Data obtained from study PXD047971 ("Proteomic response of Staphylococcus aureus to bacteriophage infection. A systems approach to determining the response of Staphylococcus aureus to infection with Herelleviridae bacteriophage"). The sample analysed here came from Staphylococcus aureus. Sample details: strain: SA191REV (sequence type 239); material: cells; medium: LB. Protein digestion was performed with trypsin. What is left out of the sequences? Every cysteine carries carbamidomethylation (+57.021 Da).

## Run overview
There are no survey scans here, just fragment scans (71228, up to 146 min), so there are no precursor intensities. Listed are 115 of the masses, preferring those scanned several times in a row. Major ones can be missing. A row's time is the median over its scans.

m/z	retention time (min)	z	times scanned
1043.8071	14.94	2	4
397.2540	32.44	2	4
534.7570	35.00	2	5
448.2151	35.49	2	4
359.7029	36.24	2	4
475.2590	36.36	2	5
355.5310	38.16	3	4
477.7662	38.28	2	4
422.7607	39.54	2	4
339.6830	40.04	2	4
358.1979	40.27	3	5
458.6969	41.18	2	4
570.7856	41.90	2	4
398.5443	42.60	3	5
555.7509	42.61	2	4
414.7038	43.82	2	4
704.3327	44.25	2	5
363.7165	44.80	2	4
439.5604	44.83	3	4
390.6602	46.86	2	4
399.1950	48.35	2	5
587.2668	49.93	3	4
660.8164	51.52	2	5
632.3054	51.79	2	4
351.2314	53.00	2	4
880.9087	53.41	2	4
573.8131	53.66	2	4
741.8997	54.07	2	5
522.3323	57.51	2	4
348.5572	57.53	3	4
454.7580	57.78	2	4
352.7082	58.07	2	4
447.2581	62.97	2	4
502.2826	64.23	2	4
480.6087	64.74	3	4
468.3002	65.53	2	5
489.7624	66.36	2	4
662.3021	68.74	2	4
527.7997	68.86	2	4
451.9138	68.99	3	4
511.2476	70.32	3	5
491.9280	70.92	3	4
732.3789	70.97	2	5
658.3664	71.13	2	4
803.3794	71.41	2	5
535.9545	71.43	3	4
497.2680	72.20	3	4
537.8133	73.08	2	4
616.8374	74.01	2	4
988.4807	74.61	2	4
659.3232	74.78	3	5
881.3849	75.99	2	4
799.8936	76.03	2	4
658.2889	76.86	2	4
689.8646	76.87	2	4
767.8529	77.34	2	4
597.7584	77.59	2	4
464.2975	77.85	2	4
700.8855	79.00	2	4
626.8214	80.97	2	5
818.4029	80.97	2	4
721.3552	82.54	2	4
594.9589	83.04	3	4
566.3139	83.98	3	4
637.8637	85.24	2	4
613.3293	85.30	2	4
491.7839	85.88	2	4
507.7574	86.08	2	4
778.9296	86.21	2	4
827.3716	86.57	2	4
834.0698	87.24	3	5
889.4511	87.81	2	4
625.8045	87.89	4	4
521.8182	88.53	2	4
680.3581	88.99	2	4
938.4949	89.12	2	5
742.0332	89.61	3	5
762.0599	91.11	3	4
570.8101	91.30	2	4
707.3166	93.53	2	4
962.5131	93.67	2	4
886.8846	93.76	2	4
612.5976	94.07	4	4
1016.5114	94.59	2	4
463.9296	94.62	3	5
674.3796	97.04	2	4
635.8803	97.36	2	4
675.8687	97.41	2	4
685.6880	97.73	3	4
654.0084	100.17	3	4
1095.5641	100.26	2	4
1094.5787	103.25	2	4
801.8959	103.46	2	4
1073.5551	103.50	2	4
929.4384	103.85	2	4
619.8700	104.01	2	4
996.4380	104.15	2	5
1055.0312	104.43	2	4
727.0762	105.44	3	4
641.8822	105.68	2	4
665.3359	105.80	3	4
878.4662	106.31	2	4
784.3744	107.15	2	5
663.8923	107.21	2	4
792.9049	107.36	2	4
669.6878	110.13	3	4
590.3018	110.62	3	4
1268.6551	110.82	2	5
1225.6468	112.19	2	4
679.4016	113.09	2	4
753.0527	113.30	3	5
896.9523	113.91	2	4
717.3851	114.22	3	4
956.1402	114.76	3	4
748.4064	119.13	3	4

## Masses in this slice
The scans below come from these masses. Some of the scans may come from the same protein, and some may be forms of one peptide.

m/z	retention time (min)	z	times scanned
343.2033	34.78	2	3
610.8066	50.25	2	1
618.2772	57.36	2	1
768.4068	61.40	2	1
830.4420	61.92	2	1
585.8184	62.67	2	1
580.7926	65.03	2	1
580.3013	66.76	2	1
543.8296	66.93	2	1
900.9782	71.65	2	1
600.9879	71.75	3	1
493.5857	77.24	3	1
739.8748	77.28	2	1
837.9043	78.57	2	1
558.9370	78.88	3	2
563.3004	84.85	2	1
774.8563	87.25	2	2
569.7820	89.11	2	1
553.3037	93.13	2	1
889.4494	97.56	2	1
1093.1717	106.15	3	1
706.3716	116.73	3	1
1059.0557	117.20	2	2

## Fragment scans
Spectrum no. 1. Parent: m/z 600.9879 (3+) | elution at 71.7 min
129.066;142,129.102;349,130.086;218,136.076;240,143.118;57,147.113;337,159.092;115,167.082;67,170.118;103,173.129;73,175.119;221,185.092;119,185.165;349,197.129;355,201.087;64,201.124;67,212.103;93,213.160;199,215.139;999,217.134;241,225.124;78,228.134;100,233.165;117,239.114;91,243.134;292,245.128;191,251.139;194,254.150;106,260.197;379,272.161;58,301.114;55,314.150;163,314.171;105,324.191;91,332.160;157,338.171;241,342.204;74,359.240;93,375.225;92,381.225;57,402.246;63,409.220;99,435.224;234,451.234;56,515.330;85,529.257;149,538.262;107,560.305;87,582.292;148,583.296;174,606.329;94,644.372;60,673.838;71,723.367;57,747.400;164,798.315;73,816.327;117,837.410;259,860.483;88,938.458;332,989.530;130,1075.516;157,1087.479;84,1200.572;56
Putative IDs:
  EIVLTGIHTGGYGQDLK	99%
Protein: Threonylcarbamoyladenosine tRNA methylthiotransferase MtaB (M1K003_1328, A0A9P2YZ13)
What each peak is: 147.11 = y1 | 260.20 = y2 | 375.23 = y3 | 560.31 = y5 | 723.37 = y6 | 837.41 = y8 | 938.46 = y9 | 1075.52 = y10 | 538.26 = y10 2+ | 673.84 = y13 2+ | 243.13 = b2 | 342.20 = b3 | 129.10 = y1-H2O | 130.09 = y1-NH3 | 529.26 = y10-H2O 2+ | 225.12 = b2-H2O | 324.19 = b3-H2O | 215.14 = a2 | 254.15 = int. LTG-H2O | 272.16 = int. LTG | 301.11 = int. GQD | 409.22 = int. TGIH | 136.08 = imm. Y

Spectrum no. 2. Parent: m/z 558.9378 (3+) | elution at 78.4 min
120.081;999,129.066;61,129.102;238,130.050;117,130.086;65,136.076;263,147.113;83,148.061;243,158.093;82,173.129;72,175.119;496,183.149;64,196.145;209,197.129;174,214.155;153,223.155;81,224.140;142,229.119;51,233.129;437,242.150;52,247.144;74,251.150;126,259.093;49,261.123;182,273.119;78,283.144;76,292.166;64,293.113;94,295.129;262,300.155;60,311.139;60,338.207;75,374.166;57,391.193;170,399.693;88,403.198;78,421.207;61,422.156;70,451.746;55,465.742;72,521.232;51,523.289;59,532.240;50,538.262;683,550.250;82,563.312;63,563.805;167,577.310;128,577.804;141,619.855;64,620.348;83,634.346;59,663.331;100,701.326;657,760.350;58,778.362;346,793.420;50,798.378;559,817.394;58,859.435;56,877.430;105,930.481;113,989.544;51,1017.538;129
Putative IDs:
  KYEELDVPYFTDR	99%
Protein: Threonylcarbamoyladenosine tRNA methylthiotransferase MtaB (M1K003_1328, A0A9P2YZ13)
What each peak is: 175.12 = y1 | 391.19 = y3 | 538.26 = y4 | 701.33 = y5 | 798.38 = y6 | 399.69 = y6 2+ | 292.17 = b2 | 421.21 = b3 | 550.25 = b4 | 663.33 = b5 | 778.36 = b6 | 877.43 = b7 | 158.09 = y1-NH3 | 273.12 = y2-NH3 | 374.17 = y3-NH3 | 521.23 = y4-NH3 | 261.12 = y4-NH3 2+ | 403.20 = b3-H2O | 532.24 = b4-H2O | 760.35 = b6-H2O | 197.13 = int. VP | 229.12 = int. LD | 259.09 = int. EE | 283.14 = int. YF-CO | 293.11 = int. YE | 311.14 = int. YF | 422.16 = int. YEE | 120.08 = imm. F | 136.08 = imm. Y

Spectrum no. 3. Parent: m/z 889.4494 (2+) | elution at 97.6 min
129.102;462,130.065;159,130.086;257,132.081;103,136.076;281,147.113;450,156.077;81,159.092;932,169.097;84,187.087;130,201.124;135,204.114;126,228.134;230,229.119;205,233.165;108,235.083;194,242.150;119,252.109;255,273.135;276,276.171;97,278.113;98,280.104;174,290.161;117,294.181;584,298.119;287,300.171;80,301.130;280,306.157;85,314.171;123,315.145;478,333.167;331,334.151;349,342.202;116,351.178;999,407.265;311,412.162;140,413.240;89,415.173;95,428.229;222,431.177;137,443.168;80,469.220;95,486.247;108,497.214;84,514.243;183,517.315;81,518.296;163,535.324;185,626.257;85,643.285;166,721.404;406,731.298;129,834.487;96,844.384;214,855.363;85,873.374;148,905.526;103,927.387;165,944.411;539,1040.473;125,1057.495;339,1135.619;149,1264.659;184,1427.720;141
Putative IDs:
  VNHYETEAIWQLFK	99%
Protein: Threonylcarbamoyladenosine tRNA methylthiotransferase MtaB (M1K003_1328, A0A9P2YZ13)
What each peak is: 147.11 = y1 | 294.18 = y2 | 407.27 = y3 | 535.32 = y4 | 721.40 = y5 | 834.49 = y6 | 905.53 = y7 | 1135.62 = y9 | 1264.66 = y10 | 1427.72 = y11 | 351.18 = b3 | 514.24 = b4 | 643.29 = b5 | 873.37 = b7 | 944.41 = b8 | 1057.50 = b9 | 129.10 = y1-H2O | 130.09 = y1-NH3 | 276.17 = y2-H2O | 517.32 = y4-H2O | 518.30 = y4-NH3 | 333.17 = b3-H2O | 334.15 = b3-NH3 | 497.21 = b4-NH3 | 626.26 = b5-NH3 | 855.36 = b7-H2O | 927.39 = b8-NH3 | 1040.47 = b9-NH3 | 486.25 = a4 | 242.15 = int. QL | 252.11 = int. NH | 273.14 = int. HY-CO | 300.17 = int. IW | 301.13 = int. HY | 314.17 = int. EAI | 315.15 = int. WQ | 415.17 = int. NHY | 428.23 = int. IWQ | 431.18 = int. ETEA | 136.08 = imm. Y | 159.09 = imm. W

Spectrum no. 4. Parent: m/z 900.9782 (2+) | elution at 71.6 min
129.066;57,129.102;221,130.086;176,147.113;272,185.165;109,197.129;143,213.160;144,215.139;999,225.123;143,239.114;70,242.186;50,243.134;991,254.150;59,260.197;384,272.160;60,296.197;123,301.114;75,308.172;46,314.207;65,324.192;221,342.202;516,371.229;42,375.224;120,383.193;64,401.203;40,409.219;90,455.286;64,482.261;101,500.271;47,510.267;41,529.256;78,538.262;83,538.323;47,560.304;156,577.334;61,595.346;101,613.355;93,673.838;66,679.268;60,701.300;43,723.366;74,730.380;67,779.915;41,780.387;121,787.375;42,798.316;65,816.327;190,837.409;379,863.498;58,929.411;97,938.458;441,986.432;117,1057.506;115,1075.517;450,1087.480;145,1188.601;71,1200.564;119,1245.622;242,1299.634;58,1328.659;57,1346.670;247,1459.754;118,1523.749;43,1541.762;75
Same neutral mass as scan 1, in a different charge state and at about the same time. Recurring here: that scan's y3, y5, y6, y8, y9, y10, y10 2+ and y13 2+.
Putative IDs:
  EIVLTGIHTGGYGQDLK	99%
Protein: Threonylcarbamoyladenosine tRNA methylthiotransferase MtaB (M1K003_1328, A0A9P2YZ13)
What each peak is: 147.11 = y1 | 260.20 = y2 | 375.22 = y3 | 560.30 = y5 | 723.37 = y6 | 780.39 = y7 | 837.41 = y8 | 938.46 = y9 | 1075.52 = y10 | 538.26 = y10 2+ | 1188.60 = y11 | 1245.62 = y12 | 1346.67 = y13 | 673.84 = y13 2+ | 1459.75 = y14 | 730.38 = y14 2+ | 779.92 = y15 2+ | 243.13 = b2 | 342.20 = b3 | 455.29 = b4 | 613.36 = b6 | 863.50 = b8 | 1541.76 = b15 | 129.10 = y1-H2O | 130.09 = y1-NH3 | 242.19 = y2-H2O | 1057.51 = y10-H2O | 529.26 = y10-H2O 2+ | 1328.66 = y13-H2O | 225.12 = b2-H2O | 324.19 = b3-H2O | 538.32 = b5-H2O | 595.35 = b6-H2O | 1523.75 = b15-H2O | 215.14 = a2 | 314.21 = a3 | 185.17 = int. IV-CO | 213.16 = int. IV | 239.11 = int. HT | 254.15 = int. LTG-H2O | 272.16 = int. LTG | 301.11 = int. GQD | 308.17 = int. GIH | 371.23 = int. VLTG | 409.22 = int. TGIH

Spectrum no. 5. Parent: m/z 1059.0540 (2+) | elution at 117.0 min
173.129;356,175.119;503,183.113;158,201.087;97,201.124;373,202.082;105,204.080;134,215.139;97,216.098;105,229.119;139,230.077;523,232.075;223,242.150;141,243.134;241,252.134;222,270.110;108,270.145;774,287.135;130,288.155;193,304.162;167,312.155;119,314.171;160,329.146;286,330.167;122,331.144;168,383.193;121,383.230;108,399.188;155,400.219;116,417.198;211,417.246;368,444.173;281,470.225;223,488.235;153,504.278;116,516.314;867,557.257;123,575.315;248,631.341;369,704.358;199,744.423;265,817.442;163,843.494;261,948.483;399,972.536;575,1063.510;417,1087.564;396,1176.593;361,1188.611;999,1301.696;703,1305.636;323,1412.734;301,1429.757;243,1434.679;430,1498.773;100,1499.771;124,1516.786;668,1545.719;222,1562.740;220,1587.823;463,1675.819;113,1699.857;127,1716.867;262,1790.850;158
Putative IDs:
  ISSIEASQLTDEVIDVLER	99%
Protein: Threonylcarbamoyladenosine tRNA methylthiotransferase MtaB (M1K003_1328, A0A9P2YZ13)
What each peak is: 175.12 = y1 | 304.16 = y2 | 417.25 = y3 | 516.31 = y4 | 631.34 = y5 | 744.42 = y6 | 843.49 = y7 | 972.54 = y8 | 1087.56 = y9 | 1188.61 = y10 | 1301.70 = y11 | 1429.76 = y12 | 1516.79 = y13 | 1587.82 = y14 | 1716.87 = y15 | 201.12 = b2 | 288.16 = b3 | 287.14 = y2-NH3 | 400.22 = y3-NH3 | 1412.73 = y12-NH3 | 1498.77 = y13-H2O | 1499.77 = y13-NH3 | 183.11 = b2-H2O | 270.15 = b3-H2O | 383.23 = b4-H2O | 173.13 = a2 | 201.09 = int. EA | 215.14 = int. LT | 216.10 = int. SQ | 229.12 = int. EV | 242.15 = int. QL | 243.13 = int. IE | 312.16 = int. SIE-H2O | 314.17 = int. IEA | 330.17 = int. SIE | 417.20 = int. SSIE

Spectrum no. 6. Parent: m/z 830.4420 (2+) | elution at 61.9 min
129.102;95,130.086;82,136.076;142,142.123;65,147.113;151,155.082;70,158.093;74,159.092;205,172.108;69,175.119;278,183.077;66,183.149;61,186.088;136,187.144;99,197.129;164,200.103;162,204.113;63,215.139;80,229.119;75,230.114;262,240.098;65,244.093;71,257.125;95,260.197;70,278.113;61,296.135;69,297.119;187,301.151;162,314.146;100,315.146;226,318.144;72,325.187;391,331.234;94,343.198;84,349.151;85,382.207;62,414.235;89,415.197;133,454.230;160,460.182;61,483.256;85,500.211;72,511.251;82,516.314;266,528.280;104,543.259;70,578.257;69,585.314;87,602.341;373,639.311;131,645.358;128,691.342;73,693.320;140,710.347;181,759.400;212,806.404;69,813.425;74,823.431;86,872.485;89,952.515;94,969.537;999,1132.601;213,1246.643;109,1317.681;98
Putative IDs:
  ITQANYPLNEGQAIK	99%
Protein: Threonylcarbamoyladenosine tRNA methylthiotransferase MtaB (M1K003_1328, A0A9P2YZ13)
What each peak is: 147.11 = y1 | 260.20 = y2 | 331.23 = y3 | 516.31 = y5 | 645.36 = y6 | 759.40 = y7 | 872.49 = y8 | 969.54 = y9 | 1132.60 = y10 | 1246.64 = y11 | 1317.68 = y12 | 215.14 = b2 | 343.20 = b3 | 414.24 = b4 | 528.28 = b5 | 691.34 = b6 | 129.10 = y1-H2O | 130.09 = y1-NH3 | 952.52 = y9-NH3 | 197.13 = b2-H2O | 325.19 = b3-H2O | 511.25 = b5-NH3 | 187.14 = a2 | 158.09 = int. AN-CO | 172.11 = int. QA-CO | 186.09 = int. AN | 200.10 = int. QA | 230.11 = int. TQ | 244.09 = int. NE | 257.13 = int. GQA | 278.11 = int. NY | 301.15 = int. TQA | 314.15 = int. QAN | 349.15 = int. ANY | 415.20 = int. TQAN | 454.23 = int. PLNE | 639.31 = int. PLNEGQ | 136.08 = imm. Y

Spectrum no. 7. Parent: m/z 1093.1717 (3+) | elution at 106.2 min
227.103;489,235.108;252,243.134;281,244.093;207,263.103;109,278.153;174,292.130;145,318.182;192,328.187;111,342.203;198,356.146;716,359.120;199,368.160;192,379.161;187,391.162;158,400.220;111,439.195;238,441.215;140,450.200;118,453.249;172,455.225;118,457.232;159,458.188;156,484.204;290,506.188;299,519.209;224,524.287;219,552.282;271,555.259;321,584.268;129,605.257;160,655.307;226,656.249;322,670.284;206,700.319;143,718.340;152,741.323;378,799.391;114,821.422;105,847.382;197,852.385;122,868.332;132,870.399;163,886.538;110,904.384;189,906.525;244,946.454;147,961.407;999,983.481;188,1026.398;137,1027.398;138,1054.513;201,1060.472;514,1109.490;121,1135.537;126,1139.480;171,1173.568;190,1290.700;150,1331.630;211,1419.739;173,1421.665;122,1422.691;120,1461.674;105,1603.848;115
Putative IDs:
  FDQDVLEVIPEEQGDTEGTLVGYADNYMK at M+2	95%
Protein: Threonylcarbamoyladenosine tRNA methylthiotransferase MtaB (M1K003_1328, A0A9P2YZ13)
What each peak is: 278.15 = y2 | 441.22 = y3 | 555.26 = y4 | 670.28 = y5 | 741.32 = y6 | 904.38 = y7 | 961.41 = y8 | 1060.47 = y9 | 1173.57 = y10 | 1331.63 = y12 | 263.10 = b2 | 391.16 = b3 | 506.19 = b4 | 605.26 = b5 | 718.34 = b6 | 847.38 = b7 | 946.45 = b8 | 235.11 = a2 | 292.13 = int. GYA | 328.19 = int. DVL | 342.20 = int. VLE | 356.15 = int. PEE | 359.12 = int. DQD | 457.23 = int. DVLE | 458.19 = int. DQDV | 484.20 = int. PEEQ | 656.25 = int. PEEQGD

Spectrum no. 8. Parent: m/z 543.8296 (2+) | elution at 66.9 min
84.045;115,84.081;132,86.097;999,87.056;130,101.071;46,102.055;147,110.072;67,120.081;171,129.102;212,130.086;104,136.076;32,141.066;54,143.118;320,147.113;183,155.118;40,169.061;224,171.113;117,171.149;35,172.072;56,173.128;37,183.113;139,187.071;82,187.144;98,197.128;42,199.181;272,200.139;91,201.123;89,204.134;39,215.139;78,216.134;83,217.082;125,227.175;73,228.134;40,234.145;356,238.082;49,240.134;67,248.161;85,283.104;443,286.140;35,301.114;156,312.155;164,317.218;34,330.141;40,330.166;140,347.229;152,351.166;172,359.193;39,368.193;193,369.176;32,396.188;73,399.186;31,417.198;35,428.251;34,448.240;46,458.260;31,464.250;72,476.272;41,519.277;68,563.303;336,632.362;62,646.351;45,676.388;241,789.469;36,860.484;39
Putative IDs:
  LITLSNQLGK	99%
Protein: Threonylcarbamoyladenosine tRNA methylthiotransferase MtaB (M1K003_1328, A0A9P2YZ13)
What each peak is: 147.11 = y1 | 204.13 = y2 | 317.22 = y3 | 646.35 = y6 | 860.48 = y8 | 227.18 = b2 | 129.10 = y1-H2O | 130.09 = y1-NH3 | 428.25 = y4-NH3 | 199.18 = a2 | 330.14 = int. SNQ | 84.05 = imm. Q-NH3 | 84.08 = imm. K-NH3 | 86.10 = imm. L/I | 87.06 = imm. N | 101.07 = imm. Q

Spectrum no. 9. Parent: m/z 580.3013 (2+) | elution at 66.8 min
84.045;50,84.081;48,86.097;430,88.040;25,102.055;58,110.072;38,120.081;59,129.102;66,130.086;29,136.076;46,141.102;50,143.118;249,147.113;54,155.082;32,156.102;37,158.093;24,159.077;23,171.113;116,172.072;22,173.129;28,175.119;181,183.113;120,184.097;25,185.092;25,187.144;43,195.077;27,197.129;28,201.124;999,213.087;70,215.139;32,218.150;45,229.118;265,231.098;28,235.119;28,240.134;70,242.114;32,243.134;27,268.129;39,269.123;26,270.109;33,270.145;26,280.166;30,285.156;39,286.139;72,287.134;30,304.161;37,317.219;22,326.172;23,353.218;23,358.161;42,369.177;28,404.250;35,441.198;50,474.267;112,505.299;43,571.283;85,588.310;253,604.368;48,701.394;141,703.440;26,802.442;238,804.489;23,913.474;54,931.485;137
Putative IDs:
  DLETINGLER	99%
Protein: Threonylcarbamoyladenosine tRNA methylthiotransferase MtaB (M1K003_1328, A0A9P2YZ13)
What each peak is: 175.12 = y1 | 304.16 = y2 | 474.27 = y4 | 588.31 = y5 | 701.39 = y6 | 802.44 = y7 | 931.49 = y8 | 229.12 = b2 | 358.16 = b3 | 158.09 = y1-NH3 | 287.13 = y2-NH3 | 571.28 = y5-NH3 | 913.47 = y8-H2O | 441.20 = b4-H2O | 88.04 = a1 | 201.12 = a2 | 172.07 = int. NG | 187.14 = int. TI-CO | 197.13 = int. TI-H2O | 213.09 = int. ET-H2O | 215.14 = int. TI | 231.10 = int. ET | 243.13 = int. LE | 285.16 = int. ING | 84.05 = imm. E-H2O | 86.10 = imm. L/I | 102.06 = imm. E
Probably co-isolated: GLDATVVTSVAK, 2+, precursor 580.83. Ions: 147.11 = y1 | 171.11 = b2 | 218.15 = y2 | 286.14 = b3 | 317.22 = y3 | 404.25 = y4 | 505.30 = y5 | 604.37 = y6 | 703.44 = y7

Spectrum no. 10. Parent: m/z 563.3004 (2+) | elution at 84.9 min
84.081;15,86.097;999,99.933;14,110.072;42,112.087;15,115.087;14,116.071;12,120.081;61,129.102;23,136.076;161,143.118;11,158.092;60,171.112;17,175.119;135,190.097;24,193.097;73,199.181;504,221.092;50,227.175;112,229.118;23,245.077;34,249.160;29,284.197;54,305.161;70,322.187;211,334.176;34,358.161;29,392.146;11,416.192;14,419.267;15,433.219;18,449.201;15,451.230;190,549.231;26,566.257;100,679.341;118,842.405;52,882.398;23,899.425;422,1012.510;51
Putative IDs:
  LLGYIDEFR	99%
Protein: Threonylcarbamoyladenosine tRNA methylthiotransferase MtaB (M1K003_1328, A0A9P2YZ13)
What each peak is: 175.12 = y1 | 322.19 = y2 | 451.23 = y3 | 566.26 = y4 | 679.34 = y5 | 842.41 = y6 | 899.43 = y7 | 1012.51 = y8 | 227.18 = b2 | 284.20 = b3 | 158.09 = y1-NH3 | 305.16 = y2-NH3 | 433.22 = y3-H2O | 549.23 = y4-NH3 | 882.40 = y7-NH3 | 199.18 = a2 | 143.12 = int. LG-CO | 171.11 = int. LG | 193.10 = int. GY-CO | 221.09 = int. GY | 229.12 = int. ID | 245.08 = int. DE | 334.18 = int. LGY | 358.16 = int. IDE | 392.15 = int. DEF | 449.20 = int. GYID | 86.10 = imm. L/I | 112.09 = imm. R-NH3 | 120.08 = imm. F | 136.08 = imm. Y

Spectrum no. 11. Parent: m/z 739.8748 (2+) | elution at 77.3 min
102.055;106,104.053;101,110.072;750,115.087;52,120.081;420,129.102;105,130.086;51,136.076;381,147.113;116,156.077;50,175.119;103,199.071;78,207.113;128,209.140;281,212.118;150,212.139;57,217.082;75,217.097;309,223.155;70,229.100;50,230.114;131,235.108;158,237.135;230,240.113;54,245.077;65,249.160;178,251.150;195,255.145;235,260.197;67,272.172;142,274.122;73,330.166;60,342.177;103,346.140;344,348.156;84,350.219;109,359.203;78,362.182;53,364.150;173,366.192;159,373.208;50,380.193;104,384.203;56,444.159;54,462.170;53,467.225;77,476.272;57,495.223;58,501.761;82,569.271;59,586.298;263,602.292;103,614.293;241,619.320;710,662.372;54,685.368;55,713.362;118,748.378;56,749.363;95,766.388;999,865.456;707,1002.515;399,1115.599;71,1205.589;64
Putative IDs:
  FSELHVFPYSPR	99%
Protein: Threonylcarbamoyladenosine tRNA methylthiotransferase MtaB (M1K003_1328, A0A9P2YZ13)
What each peak is: 175.12 = y1 | 272.17 = y2 | 359.20 = y3 | 619.32 = y5 | 766.39 = y6 | 865.46 = y7 | 1002.52 = y8 | 501.76 = y8 2+ | 1115.60 = y9 | 235.11 = b2 | 364.15 = b3 | 614.29 = b5 | 713.36 = b6 | 255.15 = y2-NH3 | 342.18 = y3-NH3 | 602.29 = y5-NH3 | 748.38 = y6-H2O | 749.36 = y6-NH3 | 217.10 = b2-H2O | 346.14 = b3-H2O | 207.11 = a2 | 586.30 = a5 | 685.37 = a6 | 199.07 = int. SE-H2O | 209.14 = int. HV-CO | 217.08 = int. SE | 223.16 = int. LH-CO | 237.14 = int. HV | 251.15 = int. LH | 330.17 = int. SEL | 348.16 = int. PYS | 350.22 = int. LHV | 362.18 = int. ELH-H2O | 380.19 = int. ELH | 384.20 = int. HVF | 467.23 = int. SELH | 495.22 = int. FPYS | 102.06 = imm. E | 110.07 = imm. H | 120.08 = imm. F | 136.08 = imm. Y

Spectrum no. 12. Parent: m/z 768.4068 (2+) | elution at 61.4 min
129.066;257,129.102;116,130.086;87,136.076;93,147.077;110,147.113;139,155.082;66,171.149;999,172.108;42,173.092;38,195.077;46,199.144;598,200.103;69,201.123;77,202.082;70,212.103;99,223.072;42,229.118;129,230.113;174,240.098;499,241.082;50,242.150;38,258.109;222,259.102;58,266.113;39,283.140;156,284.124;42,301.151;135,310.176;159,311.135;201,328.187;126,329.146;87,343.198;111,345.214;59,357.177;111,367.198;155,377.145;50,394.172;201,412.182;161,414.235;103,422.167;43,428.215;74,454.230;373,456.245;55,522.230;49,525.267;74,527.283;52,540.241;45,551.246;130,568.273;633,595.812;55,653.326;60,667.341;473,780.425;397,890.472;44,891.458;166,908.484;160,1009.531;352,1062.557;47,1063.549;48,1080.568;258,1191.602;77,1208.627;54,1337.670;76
Putative IDs:
  VVEQATQLVNSGYK	99%
Protein: Threonylcarbamoyladenosine tRNA methylthiotransferase MtaB (M1K003_1328, A0A9P2YZ13)
What each peak is: 147.11 = y1 | 310.18 = y2 | 367.20 = y3 | 454.23 = y4 | 568.27 = y5 | 667.34 = y6 | 780.43 = y7 | 908.48 = y8 | 1009.53 = y9 | 1080.57 = y10 | 1208.63 = y11 | 1337.67 = y12 | 199.14 = b2 | 328.19 = b3 | 456.25 = b4 | 527.28 = b5 | 129.10 = y1-H2O | 130.09 = y1-NH3 | 551.25 = y5-NH3 | 890.47 = y8-H2O | 891.46 = y8-NH3 | 1062.56 = y10-H2O | 1063.55 = y10-NH3 | 1191.60 = y11-NH3 | 595.81 = y11-H2O 2+ | 171.15 = a2 | 155.08 = int. AT-H2O | 172.11 = int. QA-CO | 173.09 = int. AT | 200.10 = int. QA | 201.12 = int. VE-CO | 202.08 = int. NS | 212.10 = int. TQ-H2O | 229.12 = int. VE | 230.11 = int. TQ | 240.10 = int. EQ-H2O | 242.15 = int. QL | 258.11 = int. EQ | 259.10 = int. NSG | 283.14 = int. QAT-H2O | 301.15 = int. QAT | 311.14 = int. EQA-H2O | 329.15 = int. EQA | 343.20 = int. TQL | 357.18 = int. VEQ | 414.24 = int. ATQL | 422.17 = int. NSGY | 428.22 = int. VEQA | 136.08 = imm. Y

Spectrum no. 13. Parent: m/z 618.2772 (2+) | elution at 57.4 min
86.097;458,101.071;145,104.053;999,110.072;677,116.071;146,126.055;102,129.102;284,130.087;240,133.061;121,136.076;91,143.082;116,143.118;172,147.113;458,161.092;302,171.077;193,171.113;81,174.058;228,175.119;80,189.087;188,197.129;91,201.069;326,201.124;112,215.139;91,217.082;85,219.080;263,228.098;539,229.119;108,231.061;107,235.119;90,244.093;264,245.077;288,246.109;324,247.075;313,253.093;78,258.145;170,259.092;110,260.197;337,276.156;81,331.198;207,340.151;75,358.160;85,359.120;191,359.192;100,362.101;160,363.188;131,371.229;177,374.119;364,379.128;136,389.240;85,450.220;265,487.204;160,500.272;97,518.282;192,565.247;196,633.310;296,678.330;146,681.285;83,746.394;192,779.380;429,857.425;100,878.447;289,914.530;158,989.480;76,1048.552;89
Putative IDs:
  MDDQIDEEIK	99%
Protein: Threonylcarbamoyladenosine tRNA methylthiotransferase MtaB (M1K003_1328, A0A9P2YZ13)
What each peak is: 147.11 = y1 | 260.20 = y2 | 389.24 = y3 | 518.28 = y4 | 633.31 = y5 | 746.39 = y6 | 989.48 = y8 | 247.08 = b2 | 362.10 = b3 | 129.10 = y1-H2O | 130.09 = y1-NH3 | 371.23 = y3-H2O | 500.27 = y4-H2O | 857.43 = y7-NH3 | 219.08 = a2 | 340.15 = int. IDE-H2O | 358.16 = int. IDE | 359.12 = int. DDQ | 374.12 = int. DEE | 487.20 = int. IDEE | 86.10 = imm. L/I | 101.07 = imm. Q | 104.05 = imm. M

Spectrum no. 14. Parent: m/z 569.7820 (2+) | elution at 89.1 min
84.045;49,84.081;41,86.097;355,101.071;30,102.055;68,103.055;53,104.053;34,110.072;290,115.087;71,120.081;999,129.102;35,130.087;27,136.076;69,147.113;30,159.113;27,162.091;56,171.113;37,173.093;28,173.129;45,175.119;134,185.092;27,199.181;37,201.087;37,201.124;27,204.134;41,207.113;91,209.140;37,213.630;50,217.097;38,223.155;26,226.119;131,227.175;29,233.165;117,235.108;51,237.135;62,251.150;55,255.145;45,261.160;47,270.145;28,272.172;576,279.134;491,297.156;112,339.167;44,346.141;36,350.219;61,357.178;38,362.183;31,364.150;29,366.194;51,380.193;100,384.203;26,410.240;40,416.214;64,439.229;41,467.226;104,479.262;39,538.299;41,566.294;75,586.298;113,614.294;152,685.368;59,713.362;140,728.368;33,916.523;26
Compared with scan 11, this peptide measures about 340.19 Da lighter. Recurring here: scan 11's b2, b3, b5 and b6. Shifted by that mass: that scan's y5 to 279.13 (y2 here).
Putative IDs:
  FSELHVFPY	95%
Protein: Threonylcarbamoyladenosine tRNA methylthiotransferase MtaB (M1K003_1328, A0A9P2YZ13)
What each peak is: 279.13 = y2 | 235.11 = b2 | 364.15 = b3 | 614.29 = b5 | 713.36 = b6 | 217.10 = b2-H2O | 346.14 = b3-H2O | 207.11 = a2 | 586.30 = a5 | 685.37 = a6 | 209.14 = int. HV-CO | 223.16 = int. LH-CO | 237.14 = int. HV | 251.15 = int. LH | 350.22 = int. LHV | 362.18 = int. ELH-H2O | 380.19 = int. ELH | 384.20 = int. HVF | 467.23 = int. SELH | 479.26 = int. ELHV | 84.05 = imm. E-H2O | 86.10 = imm. L/I | 102.06 = imm. E | 110.07 = imm. H | 120.08 = imm. F | 136.08 = imm. Y

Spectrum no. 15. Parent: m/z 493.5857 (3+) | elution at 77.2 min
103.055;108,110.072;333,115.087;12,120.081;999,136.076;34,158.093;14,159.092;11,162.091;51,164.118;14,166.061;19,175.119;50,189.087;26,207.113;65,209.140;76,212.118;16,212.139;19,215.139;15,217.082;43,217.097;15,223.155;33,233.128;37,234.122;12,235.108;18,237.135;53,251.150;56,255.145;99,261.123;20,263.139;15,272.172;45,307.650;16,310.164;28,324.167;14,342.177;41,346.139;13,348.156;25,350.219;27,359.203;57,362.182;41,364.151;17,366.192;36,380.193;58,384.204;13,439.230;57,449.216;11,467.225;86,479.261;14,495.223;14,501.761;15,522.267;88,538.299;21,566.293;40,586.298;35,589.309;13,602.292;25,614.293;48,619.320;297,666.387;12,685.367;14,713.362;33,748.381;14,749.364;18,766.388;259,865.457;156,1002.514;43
Same neutral mass as scan 11, in a different charge state and at about the same time. The peaks in common include that scan's y1, y2, y3, y5, y6, y7, y8 and y8 2+.
Putative IDs:
  FSELHVFPYSPR	99%
Protein: Threonylcarbamoyladenosine tRNA methylthiotransferase MtaB (M1K003_1328, A0A9P2YZ13)
What each peak is: 175.12 = y1 | 272.17 = y2 | 359.20 = y3 | 522.27 = y4 | 619.32 = y5 | 310.16 = y5 2+ | 766.39 = y6 | 865.46 = y7 | 1002.51 = y8 | 501.76 = y8 2+ | 235.11 = b2 | 364.15 = b3 | 614.29 = b5 | 307.65 = b5 2+ | 713.36 = b6 | 158.09 = y1-NH3 | 255.15 = y2-NH3 | 342.18 = y3-NH3 | 602.29 = y5-NH3 | 748.38 = y6-H2O | 749.36 = y6-NH3 | 217.10 = b2-H2O | 346.14 = b3-H2O | 207.11 = a2 | 586.30 = a5 | 685.37 = a6 | 189.09 = int. SE-CO | 209.14 = int. HV-CO | 217.08 = int. SE | 223.16 = int. LH-CO | 233.13 = int. PY-CO | 237.14 = int. HV | 251.15 = int. LH | 261.12 = int. PY | 348.16 = int. PYS | 350.22 = int. LHV | 362.18 = int. ELH-H2O | 380.19 = int. ELH | 384.20 = int. HVF | 467.23 = int. SELH | 479.26 = int. ELHV | 495.22 = int. FPYS | 110.07 = imm. H | 120.08 = imm. F | 136.08 = imm. Y

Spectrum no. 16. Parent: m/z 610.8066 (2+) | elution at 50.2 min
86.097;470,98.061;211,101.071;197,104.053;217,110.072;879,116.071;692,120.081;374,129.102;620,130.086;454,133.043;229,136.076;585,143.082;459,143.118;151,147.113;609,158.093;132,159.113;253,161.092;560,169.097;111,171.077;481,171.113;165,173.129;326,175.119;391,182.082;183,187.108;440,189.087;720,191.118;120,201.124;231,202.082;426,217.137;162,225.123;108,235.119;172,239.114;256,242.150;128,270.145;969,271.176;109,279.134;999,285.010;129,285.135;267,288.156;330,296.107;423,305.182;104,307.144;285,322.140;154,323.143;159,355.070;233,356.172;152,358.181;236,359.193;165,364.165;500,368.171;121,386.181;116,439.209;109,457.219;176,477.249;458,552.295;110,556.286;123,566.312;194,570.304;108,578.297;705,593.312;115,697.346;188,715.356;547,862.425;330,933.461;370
Putative IDs:
  STVAFHTLGCK	99%
Protein: Threonylcarbamoyladenosine tRNA methylthiotransferase MtaB (M1K003_1328, A0A9P2YZ13)
What each peak is: 147.11 = y1 | 307.14 = y2 | 364.17 = y3 | 477.25 = y4 | 578.30 = y5 | 715.36 = y6 | 358.18 = y6 2+ | 862.43 = y7 | 933.46 = y8 | 189.09 = b2 | 288.16 = b3 | 359.19 = b4 | 129.10 = y1-H2O | 130.09 = y1-NH3 | 697.35 = y6-H2O | 171.08 = b2-H2O | 270.15 = b3-H2O | 161.09 = a2 | 143.12 = int. VA-CO | 171.11 = int. VA | 173.13 = int. TV-CO | 201.12 = int. TV | 239.11 = int. HT | 285.14 = int. FH | 356.17 = int. AFH | 368.17 = int. FHT-H2O | 386.18 = int. FHT | 457.22 = int. AFHT | 86.10 = imm. L/I | 110.07 = imm. H | 120.08 = imm. F | 133.04 = imm. C(cam)

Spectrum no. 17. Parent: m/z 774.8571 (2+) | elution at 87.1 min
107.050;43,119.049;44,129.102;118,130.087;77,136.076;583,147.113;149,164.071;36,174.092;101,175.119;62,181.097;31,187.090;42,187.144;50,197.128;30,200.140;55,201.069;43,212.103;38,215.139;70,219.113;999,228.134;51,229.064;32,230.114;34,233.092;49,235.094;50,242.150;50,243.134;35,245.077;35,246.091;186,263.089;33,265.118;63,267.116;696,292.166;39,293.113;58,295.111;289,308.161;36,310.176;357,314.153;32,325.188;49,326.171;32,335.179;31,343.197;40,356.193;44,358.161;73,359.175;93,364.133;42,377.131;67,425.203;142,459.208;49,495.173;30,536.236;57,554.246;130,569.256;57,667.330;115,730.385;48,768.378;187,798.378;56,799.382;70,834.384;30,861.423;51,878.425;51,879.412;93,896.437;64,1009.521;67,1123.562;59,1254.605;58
Putative IDs: unknown

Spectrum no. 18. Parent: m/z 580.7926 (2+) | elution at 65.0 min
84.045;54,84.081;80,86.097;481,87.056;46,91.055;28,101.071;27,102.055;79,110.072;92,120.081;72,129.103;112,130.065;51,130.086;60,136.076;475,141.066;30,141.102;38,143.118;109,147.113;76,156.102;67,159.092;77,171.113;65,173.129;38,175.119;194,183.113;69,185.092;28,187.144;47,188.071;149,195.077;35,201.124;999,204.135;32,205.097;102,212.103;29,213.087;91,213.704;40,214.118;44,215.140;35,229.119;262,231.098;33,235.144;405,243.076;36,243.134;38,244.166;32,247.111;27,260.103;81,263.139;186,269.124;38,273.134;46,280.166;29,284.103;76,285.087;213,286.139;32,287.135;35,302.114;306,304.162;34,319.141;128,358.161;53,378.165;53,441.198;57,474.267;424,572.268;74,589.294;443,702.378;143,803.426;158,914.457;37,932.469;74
Relative to scan 9, this peptide measures about 0.98 Da heavier. Shared peaks include scan 9's b2, b3, y1, y2 and y4. Shifted by that mass: scan 9's y5 to 589.29, y6 to 702.38, y7 to 803.43, y8 to 932.47.
Putative IDs:
  DLETIN[+0.9840]GLER	99%
Protein: Threonylcarbamoyladenosine tRNA methylthiotransferase MtaB (M1K003_1328, A0A9P2YZ13)
What each peak is: 175.12 = y1 | 304.16 = y2 | 474.27 = y4 | 589.29 = y5 | 702.38 = y6 | 803.43 = y7 | 932.47 = y8 | 229.12 = b2 | 358.16 = b3 | 287.14 = y2-NH3 | 572.27 = y5-NH3 | 914.46 = y8-H2O | 441.20 = b4-H2O | 201.12 = a2 | 143.12 = int. GL-CO | 171.11 = int. GL | 187.14 = int. TI-CO | 213.09 = int. ET-H2O | 215.14 = int. TI | 231.10 = int. ET | 243.13 = int. LE | 286.14 = int. IN[+0.9840]G | 84.05 = imm. E-H2O | 86.10 = imm. L/I | 102.06 = imm. E

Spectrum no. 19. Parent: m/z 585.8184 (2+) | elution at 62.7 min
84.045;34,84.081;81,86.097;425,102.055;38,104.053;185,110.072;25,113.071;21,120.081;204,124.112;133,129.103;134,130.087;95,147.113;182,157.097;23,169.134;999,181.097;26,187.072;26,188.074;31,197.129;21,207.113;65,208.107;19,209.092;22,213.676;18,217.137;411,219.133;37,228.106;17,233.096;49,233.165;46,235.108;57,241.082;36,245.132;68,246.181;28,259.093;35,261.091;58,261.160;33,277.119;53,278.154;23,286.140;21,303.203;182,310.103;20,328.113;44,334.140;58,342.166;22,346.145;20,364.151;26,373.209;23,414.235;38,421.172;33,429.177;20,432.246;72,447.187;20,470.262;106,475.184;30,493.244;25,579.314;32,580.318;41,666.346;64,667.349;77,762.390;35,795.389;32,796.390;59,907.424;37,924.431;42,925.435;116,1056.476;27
Putative IDs:
  QPINGVGNIMK	90%
Protein: Threonylcarbamoyladenosine tRNA methylthiotransferase MtaB (M1K003_1328, A0A9P2YZ13)
What each peak is: 147.11 = y1 | 278.15 = y2 | 666.35 = b7 | 129.10 = y1-H2O | 130.09 = y1-NH3 | 208.11 = b2-H2O | 209.09 = b2-NH3 | 493.24 = b5-NH3 | 762.39 = b8-H2O | 84.05 = imm. Q-NH3 | 84.08 = imm. K-NH3 | 86.10 = imm. L/I | 104.05 = imm. M
Probably co-isolated: LMEESFEGVK, 2+, precursor 584.78. Ions: 245.13 = b2 | 246.18 = y2 | 303.20 = y3 | 432.25 = y4 | 579.31 = y5 | 795.39 = y7 | 924.43 = y8

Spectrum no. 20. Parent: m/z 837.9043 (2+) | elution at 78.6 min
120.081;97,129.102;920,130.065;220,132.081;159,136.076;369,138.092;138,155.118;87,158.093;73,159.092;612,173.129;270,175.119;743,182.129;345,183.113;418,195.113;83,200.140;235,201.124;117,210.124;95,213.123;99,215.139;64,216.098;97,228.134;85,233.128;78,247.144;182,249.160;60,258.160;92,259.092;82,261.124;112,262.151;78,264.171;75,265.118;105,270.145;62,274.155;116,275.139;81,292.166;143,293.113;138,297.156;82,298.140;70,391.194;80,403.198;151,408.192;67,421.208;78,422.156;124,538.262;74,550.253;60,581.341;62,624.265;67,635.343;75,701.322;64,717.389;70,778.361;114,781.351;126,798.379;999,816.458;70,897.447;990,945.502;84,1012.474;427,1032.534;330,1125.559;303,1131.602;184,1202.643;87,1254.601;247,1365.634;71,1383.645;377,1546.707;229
The same neutral mass as scan 2, at another charge and at about the same time. Recurring here: scan 2's b3, b4, b6, y1, y3, y4, y5 and y6.
Putative IDs:
  KYEELDVPYFTDR	99%
Protein: Threonylcarbamoyladenosine tRNA methylthiotransferase MtaB (M1K003_1328, A0A9P2YZ13)
What each peak is: 175.12 = y1 | 391.19 = y3 | 538.26 = y4 | 701.32 = y5 | 798.38 = y6 | 897.45 = y7 | 1012.47 = y8 | 1125.56 = y9 | 1254.60 = y10 | 1383.65 = y11 | 1546.71 = y12 | 292.17 = b2 | 421.21 = b3 | 550.25 = b4 | 778.36 = b6 | 158.09 = y1-NH3 | 781.35 = y6-NH3 | 1365.63 = y11-H2O | 274.16 = b2-H2O | 275.14 = b2-NH3 | 403.20 = b3-H2O | 264.17 = a2 | 233.13 = int. PY-CO | 259.09 = int. EE | 261.12 = int. PY | 265.12 = int. YE-CO | 293.11 = int. YE | 408.19 = int. PYF | 422.16 = int. YEE | 624.27 = int. PYFTD | 120.08 = imm. F | 136.08 = imm. Y

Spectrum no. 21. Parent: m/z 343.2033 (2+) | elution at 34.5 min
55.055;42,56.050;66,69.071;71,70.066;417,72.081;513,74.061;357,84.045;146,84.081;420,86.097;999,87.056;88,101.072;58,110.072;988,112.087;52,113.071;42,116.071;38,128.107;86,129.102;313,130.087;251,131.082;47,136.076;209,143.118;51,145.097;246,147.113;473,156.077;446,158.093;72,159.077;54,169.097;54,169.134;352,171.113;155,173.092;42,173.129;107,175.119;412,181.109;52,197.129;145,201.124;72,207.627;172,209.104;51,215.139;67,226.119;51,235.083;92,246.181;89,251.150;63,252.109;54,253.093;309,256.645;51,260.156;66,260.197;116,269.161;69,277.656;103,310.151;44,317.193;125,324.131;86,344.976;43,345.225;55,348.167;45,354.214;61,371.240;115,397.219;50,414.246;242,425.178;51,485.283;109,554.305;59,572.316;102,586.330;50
Putative IDs:
  IGTPAAR	99%
Protein: Threonylcarbamoyladenosine tRNA methylthiotransferase MtaB (M1K003_1328, A0A9P2YZ13)
What each peak is: 175.12 = y1 | 317.19 = y3 | 414.25 = y4 | 207.63 = y4 2+ | 572.32 = y6 | 171.11 = b2 | 158.09 = y1-NH3 | 397.22 = y4-NH3 | 554.31 = y6-H2O | 277.66 = y6-H2O 2+ | 143.12 = a2 | 70.07 = imm. P | 74.06 = imm. T | 86.10 = imm. L/I | 112.09 = imm. R-NH3

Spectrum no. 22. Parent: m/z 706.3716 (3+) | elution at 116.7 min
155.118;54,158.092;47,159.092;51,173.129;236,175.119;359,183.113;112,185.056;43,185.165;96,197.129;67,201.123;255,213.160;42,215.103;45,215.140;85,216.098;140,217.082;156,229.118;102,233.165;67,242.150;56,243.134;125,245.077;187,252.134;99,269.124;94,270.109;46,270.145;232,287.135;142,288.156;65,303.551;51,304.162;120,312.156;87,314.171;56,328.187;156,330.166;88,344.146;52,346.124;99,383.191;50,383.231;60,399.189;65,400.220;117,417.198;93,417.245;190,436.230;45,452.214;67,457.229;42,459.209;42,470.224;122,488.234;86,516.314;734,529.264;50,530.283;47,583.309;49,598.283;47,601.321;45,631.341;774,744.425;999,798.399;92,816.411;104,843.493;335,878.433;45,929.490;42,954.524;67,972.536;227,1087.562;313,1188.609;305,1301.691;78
The same neutral mass as scan 5, at another charge and at about the same time. The peaks in common include scan 5's y4, y5, y6, y7, y8, y9, y10 and y11.
Putative IDs:
  ISSIEASQLTDEVIDVLER	99%
Protein: Threonylcarbamoyladenosine tRNA methylthiotransferase MtaB (M1K003_1328, A0A9P2YZ13)
What each peak is: 175.12 = y1 | 304.16 = y2 | 417.25 = y3 | 516.31 = y4 | 631.34 = y5 | 744.43 = y6 | 843.49 = y7 | 972.54 = y8 | 1087.56 = y9 | 1188.61 = y10 | 1301.69 = y11 | 201.12 = b2 | 288.16 = b3 | 530.28 = b5 | 601.32 = b6 | 816.41 = b8 | 929.49 = b9 | 158.09 = y1-NH3 | 287.14 = y2-NH3 | 400.22 = y3-NH3 | 954.52 = y8-H2O | 183.11 = b2-H2O | 270.15 = b3-H2O | 383.23 = b4-H2O | 583.31 = b6-H2O | 798.40 = b8-H2O | 173.13 = a2 | 185.17 = int. VI-CO | 197.13 = int. LT-H2O | 213.16 = int. VI | 215.10 = int. DV | 215.14 = int. LT | 216.10 = int. SQ | 217.08 = int. TD | 229.12 = int. EV | 242.15 = int. QL | 243.13 = int. IE | 245.08 = int. DE | 312.16 = int. SIE-H2O | 314.17 = int. IEA | 328.19 = int. VID | 330.17 = int. SIE | 344.15 = int. DEV | 346.12 = int. TDE | 417.20 = int. SSIE | 457.23 = int. DEVI | 459.21 = int. LTDE

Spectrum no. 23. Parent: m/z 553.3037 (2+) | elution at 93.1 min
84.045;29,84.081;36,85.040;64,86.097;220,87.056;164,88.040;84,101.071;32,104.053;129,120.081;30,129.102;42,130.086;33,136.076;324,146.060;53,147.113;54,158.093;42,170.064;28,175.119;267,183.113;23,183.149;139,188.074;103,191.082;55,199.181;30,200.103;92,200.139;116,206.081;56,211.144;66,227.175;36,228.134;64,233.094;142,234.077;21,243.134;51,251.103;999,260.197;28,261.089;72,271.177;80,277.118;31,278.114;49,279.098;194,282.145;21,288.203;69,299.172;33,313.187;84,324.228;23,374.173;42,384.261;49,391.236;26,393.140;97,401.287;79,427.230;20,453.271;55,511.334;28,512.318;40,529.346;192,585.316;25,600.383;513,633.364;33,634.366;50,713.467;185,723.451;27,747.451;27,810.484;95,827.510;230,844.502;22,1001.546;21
Putative IDs:
  DYNLAQLLR	99%
Protein: Threonylcarbamoyladenosine tRNA methylthiotransferase MtaB (M1K003_1328, A0A9P2YZ13)
What each peak is: 175.12 = y1 | 288.20 = y2 | 401.29 = y3 | 529.35 = y4 | 600.38 = y5 | 713.47 = y6 | 827.51 = y7 | 279.10 = b2 | 393.14 = b3 | 158.09 = y1-NH3 | 271.18 = y2-NH3 | 384.26 = y3-NH3 | 511.33 = y4-H2O | 512.32 = y4-NH3 | 810.48 = y7-NH3 | 261.09 = b2-H2O | 88.04 = a1 | 251.10 = a2 | 199.18 = int. LL-CO | 200.10 = int. AQ | 200.14 = int. NL-CO | 227.18 = int. LL | 228.13 = int. NL | 278.11 = int. YN | 299.17 = int. NLA | 313.19 = int. LAQ | 427.23 = int. NLAQ | 84.05 = imm. Q-NH3 | 86.10 = imm. L/I | 87.06 = imm. N | 101.07 = imm. Q | 136.08 = imm. Y

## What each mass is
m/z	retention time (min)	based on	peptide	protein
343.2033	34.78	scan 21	IGTPAAR	Threonylcarbamoyladenosine tRNA methylthiotransferase MtaB (A0A9P2YZ13)
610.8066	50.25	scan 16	STVAFHTLGCK	Threonylcarbamoyladenosine tRNA methylthiotransferase MtaB (A0A9P2YZ13)
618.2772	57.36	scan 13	MDDQIDEEIK	Threonylcarbamoyladenosine tRNA methylthiotransferase MtaB (A0A9P2YZ13)
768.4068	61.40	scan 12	VVEQATQLVNSGYK	Threonylcarbamoyladenosine tRNA methylthiotransferase MtaB (A0A9P2YZ13)
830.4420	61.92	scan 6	ITQANYPLNEGQAIK	Threonylcarbamoyladenosine tRNA methylthiotransferase MtaB (A0A9P2YZ13)
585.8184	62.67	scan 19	QPINGVGNIMK	Threonylcarbamoyladenosine tRNA methylthiotransferase MtaB (A0A9P2YZ13)
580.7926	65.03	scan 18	DLETIN[+0.9840]GLER	Threonylcarbamoyladenosine tRNA methylthiotransferase MtaB (A0A9P2YZ13)
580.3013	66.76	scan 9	DLETINGLER	Threonylcarbamoyladenosine tRNA methylthiotransferase MtaB (A0A9P2YZ13)
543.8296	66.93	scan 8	LITLSNQLGK	Threonylcarbamoyladenosine tRNA methylthiotransferase MtaB (A0A9P2YZ13)
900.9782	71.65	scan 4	EIVLTGIHTGGYGQDLK	Threonylcarbamoyladenosine tRNA methylthiotransferase MtaB (A0A9P2YZ13)
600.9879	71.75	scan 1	EIVLTGIHTGGYGQDLK	Threonylcarbamoyladenosine tRNA methylthiotransferase MtaB (A0A9P2YZ13)
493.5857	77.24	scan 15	FSELHVFPYSPR	Threonylcarbamoyladenosine tRNA methylthiotransferase MtaB (A0A9P2YZ13)
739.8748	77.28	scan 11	FSELHVFPYSPR	Threonylcarbamoyladenosine tRNA methylthiotransferase MtaB (A0A9P2YZ13)
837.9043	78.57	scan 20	KYEELDVPYFTDR	Threonylcarbamoyladenosine tRNA methylthiotransferase MtaB (A0A9P2YZ13)
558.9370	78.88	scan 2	KYEELDVPYFTDR	Threonylcarbamoyladenosine tRNA methylthiotransferase MtaB (A0A9P2YZ13)
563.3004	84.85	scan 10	LLGYIDEFR	Threonylcarbamoyladenosine tRNA methylthiotransferase MtaB (A0A9P2YZ13)
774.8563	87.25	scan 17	unknown	-
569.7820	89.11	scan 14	FSELHVFPY	Threonylcarbamoyladenosine tRNA methylthiotransferase MtaB (A0A9P2YZ13)
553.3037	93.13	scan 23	DYNLAQLLR	Threonylcarbamoyladenosine tRNA methylthiotransferase MtaB (A0A9P2YZ13)
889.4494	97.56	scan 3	VNHYETEAIWQLFK	Threonylcarbamoyladenosine tRNA methylthiotransferase MtaB (A0A9P2YZ13)
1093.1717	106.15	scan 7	FDQDVLEVIPEEQGDTEGTLVGYADNYMK at M+2	Threonylcarbamoyladenosine tRNA methylthiotransferase MtaB (A0A9P2YZ13)
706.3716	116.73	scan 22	ISSIEASQLTDEVIDVLER	Threonylcarbamoyladenosine tRNA methylthiotransferase MtaB (A0A9P2YZ13)
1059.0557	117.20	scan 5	ISSIEASQLTDEVIDVLER	Threonylcarbamoyladenosine tRNA methylthiotransferase MtaB (A0A9P2YZ13)

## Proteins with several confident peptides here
- Scans 1, 2, 3, 4, 5, 6, 7, 8, 9, 10, 11, 12, 13, 14, 15, 16, 18, 19, 20, 21, 22 and 23: 17 peptides of Threonylcarbamoyladenosine tRNA methylthiotransferase MtaB (M1K003_1328, A0A9P2YZ13). These scans cover residues 2-26, 105-113, 117-127, 130-142, 177-226, 229-247, 323-351, 358-367, 373-401 and 419-433 of its 448 residues.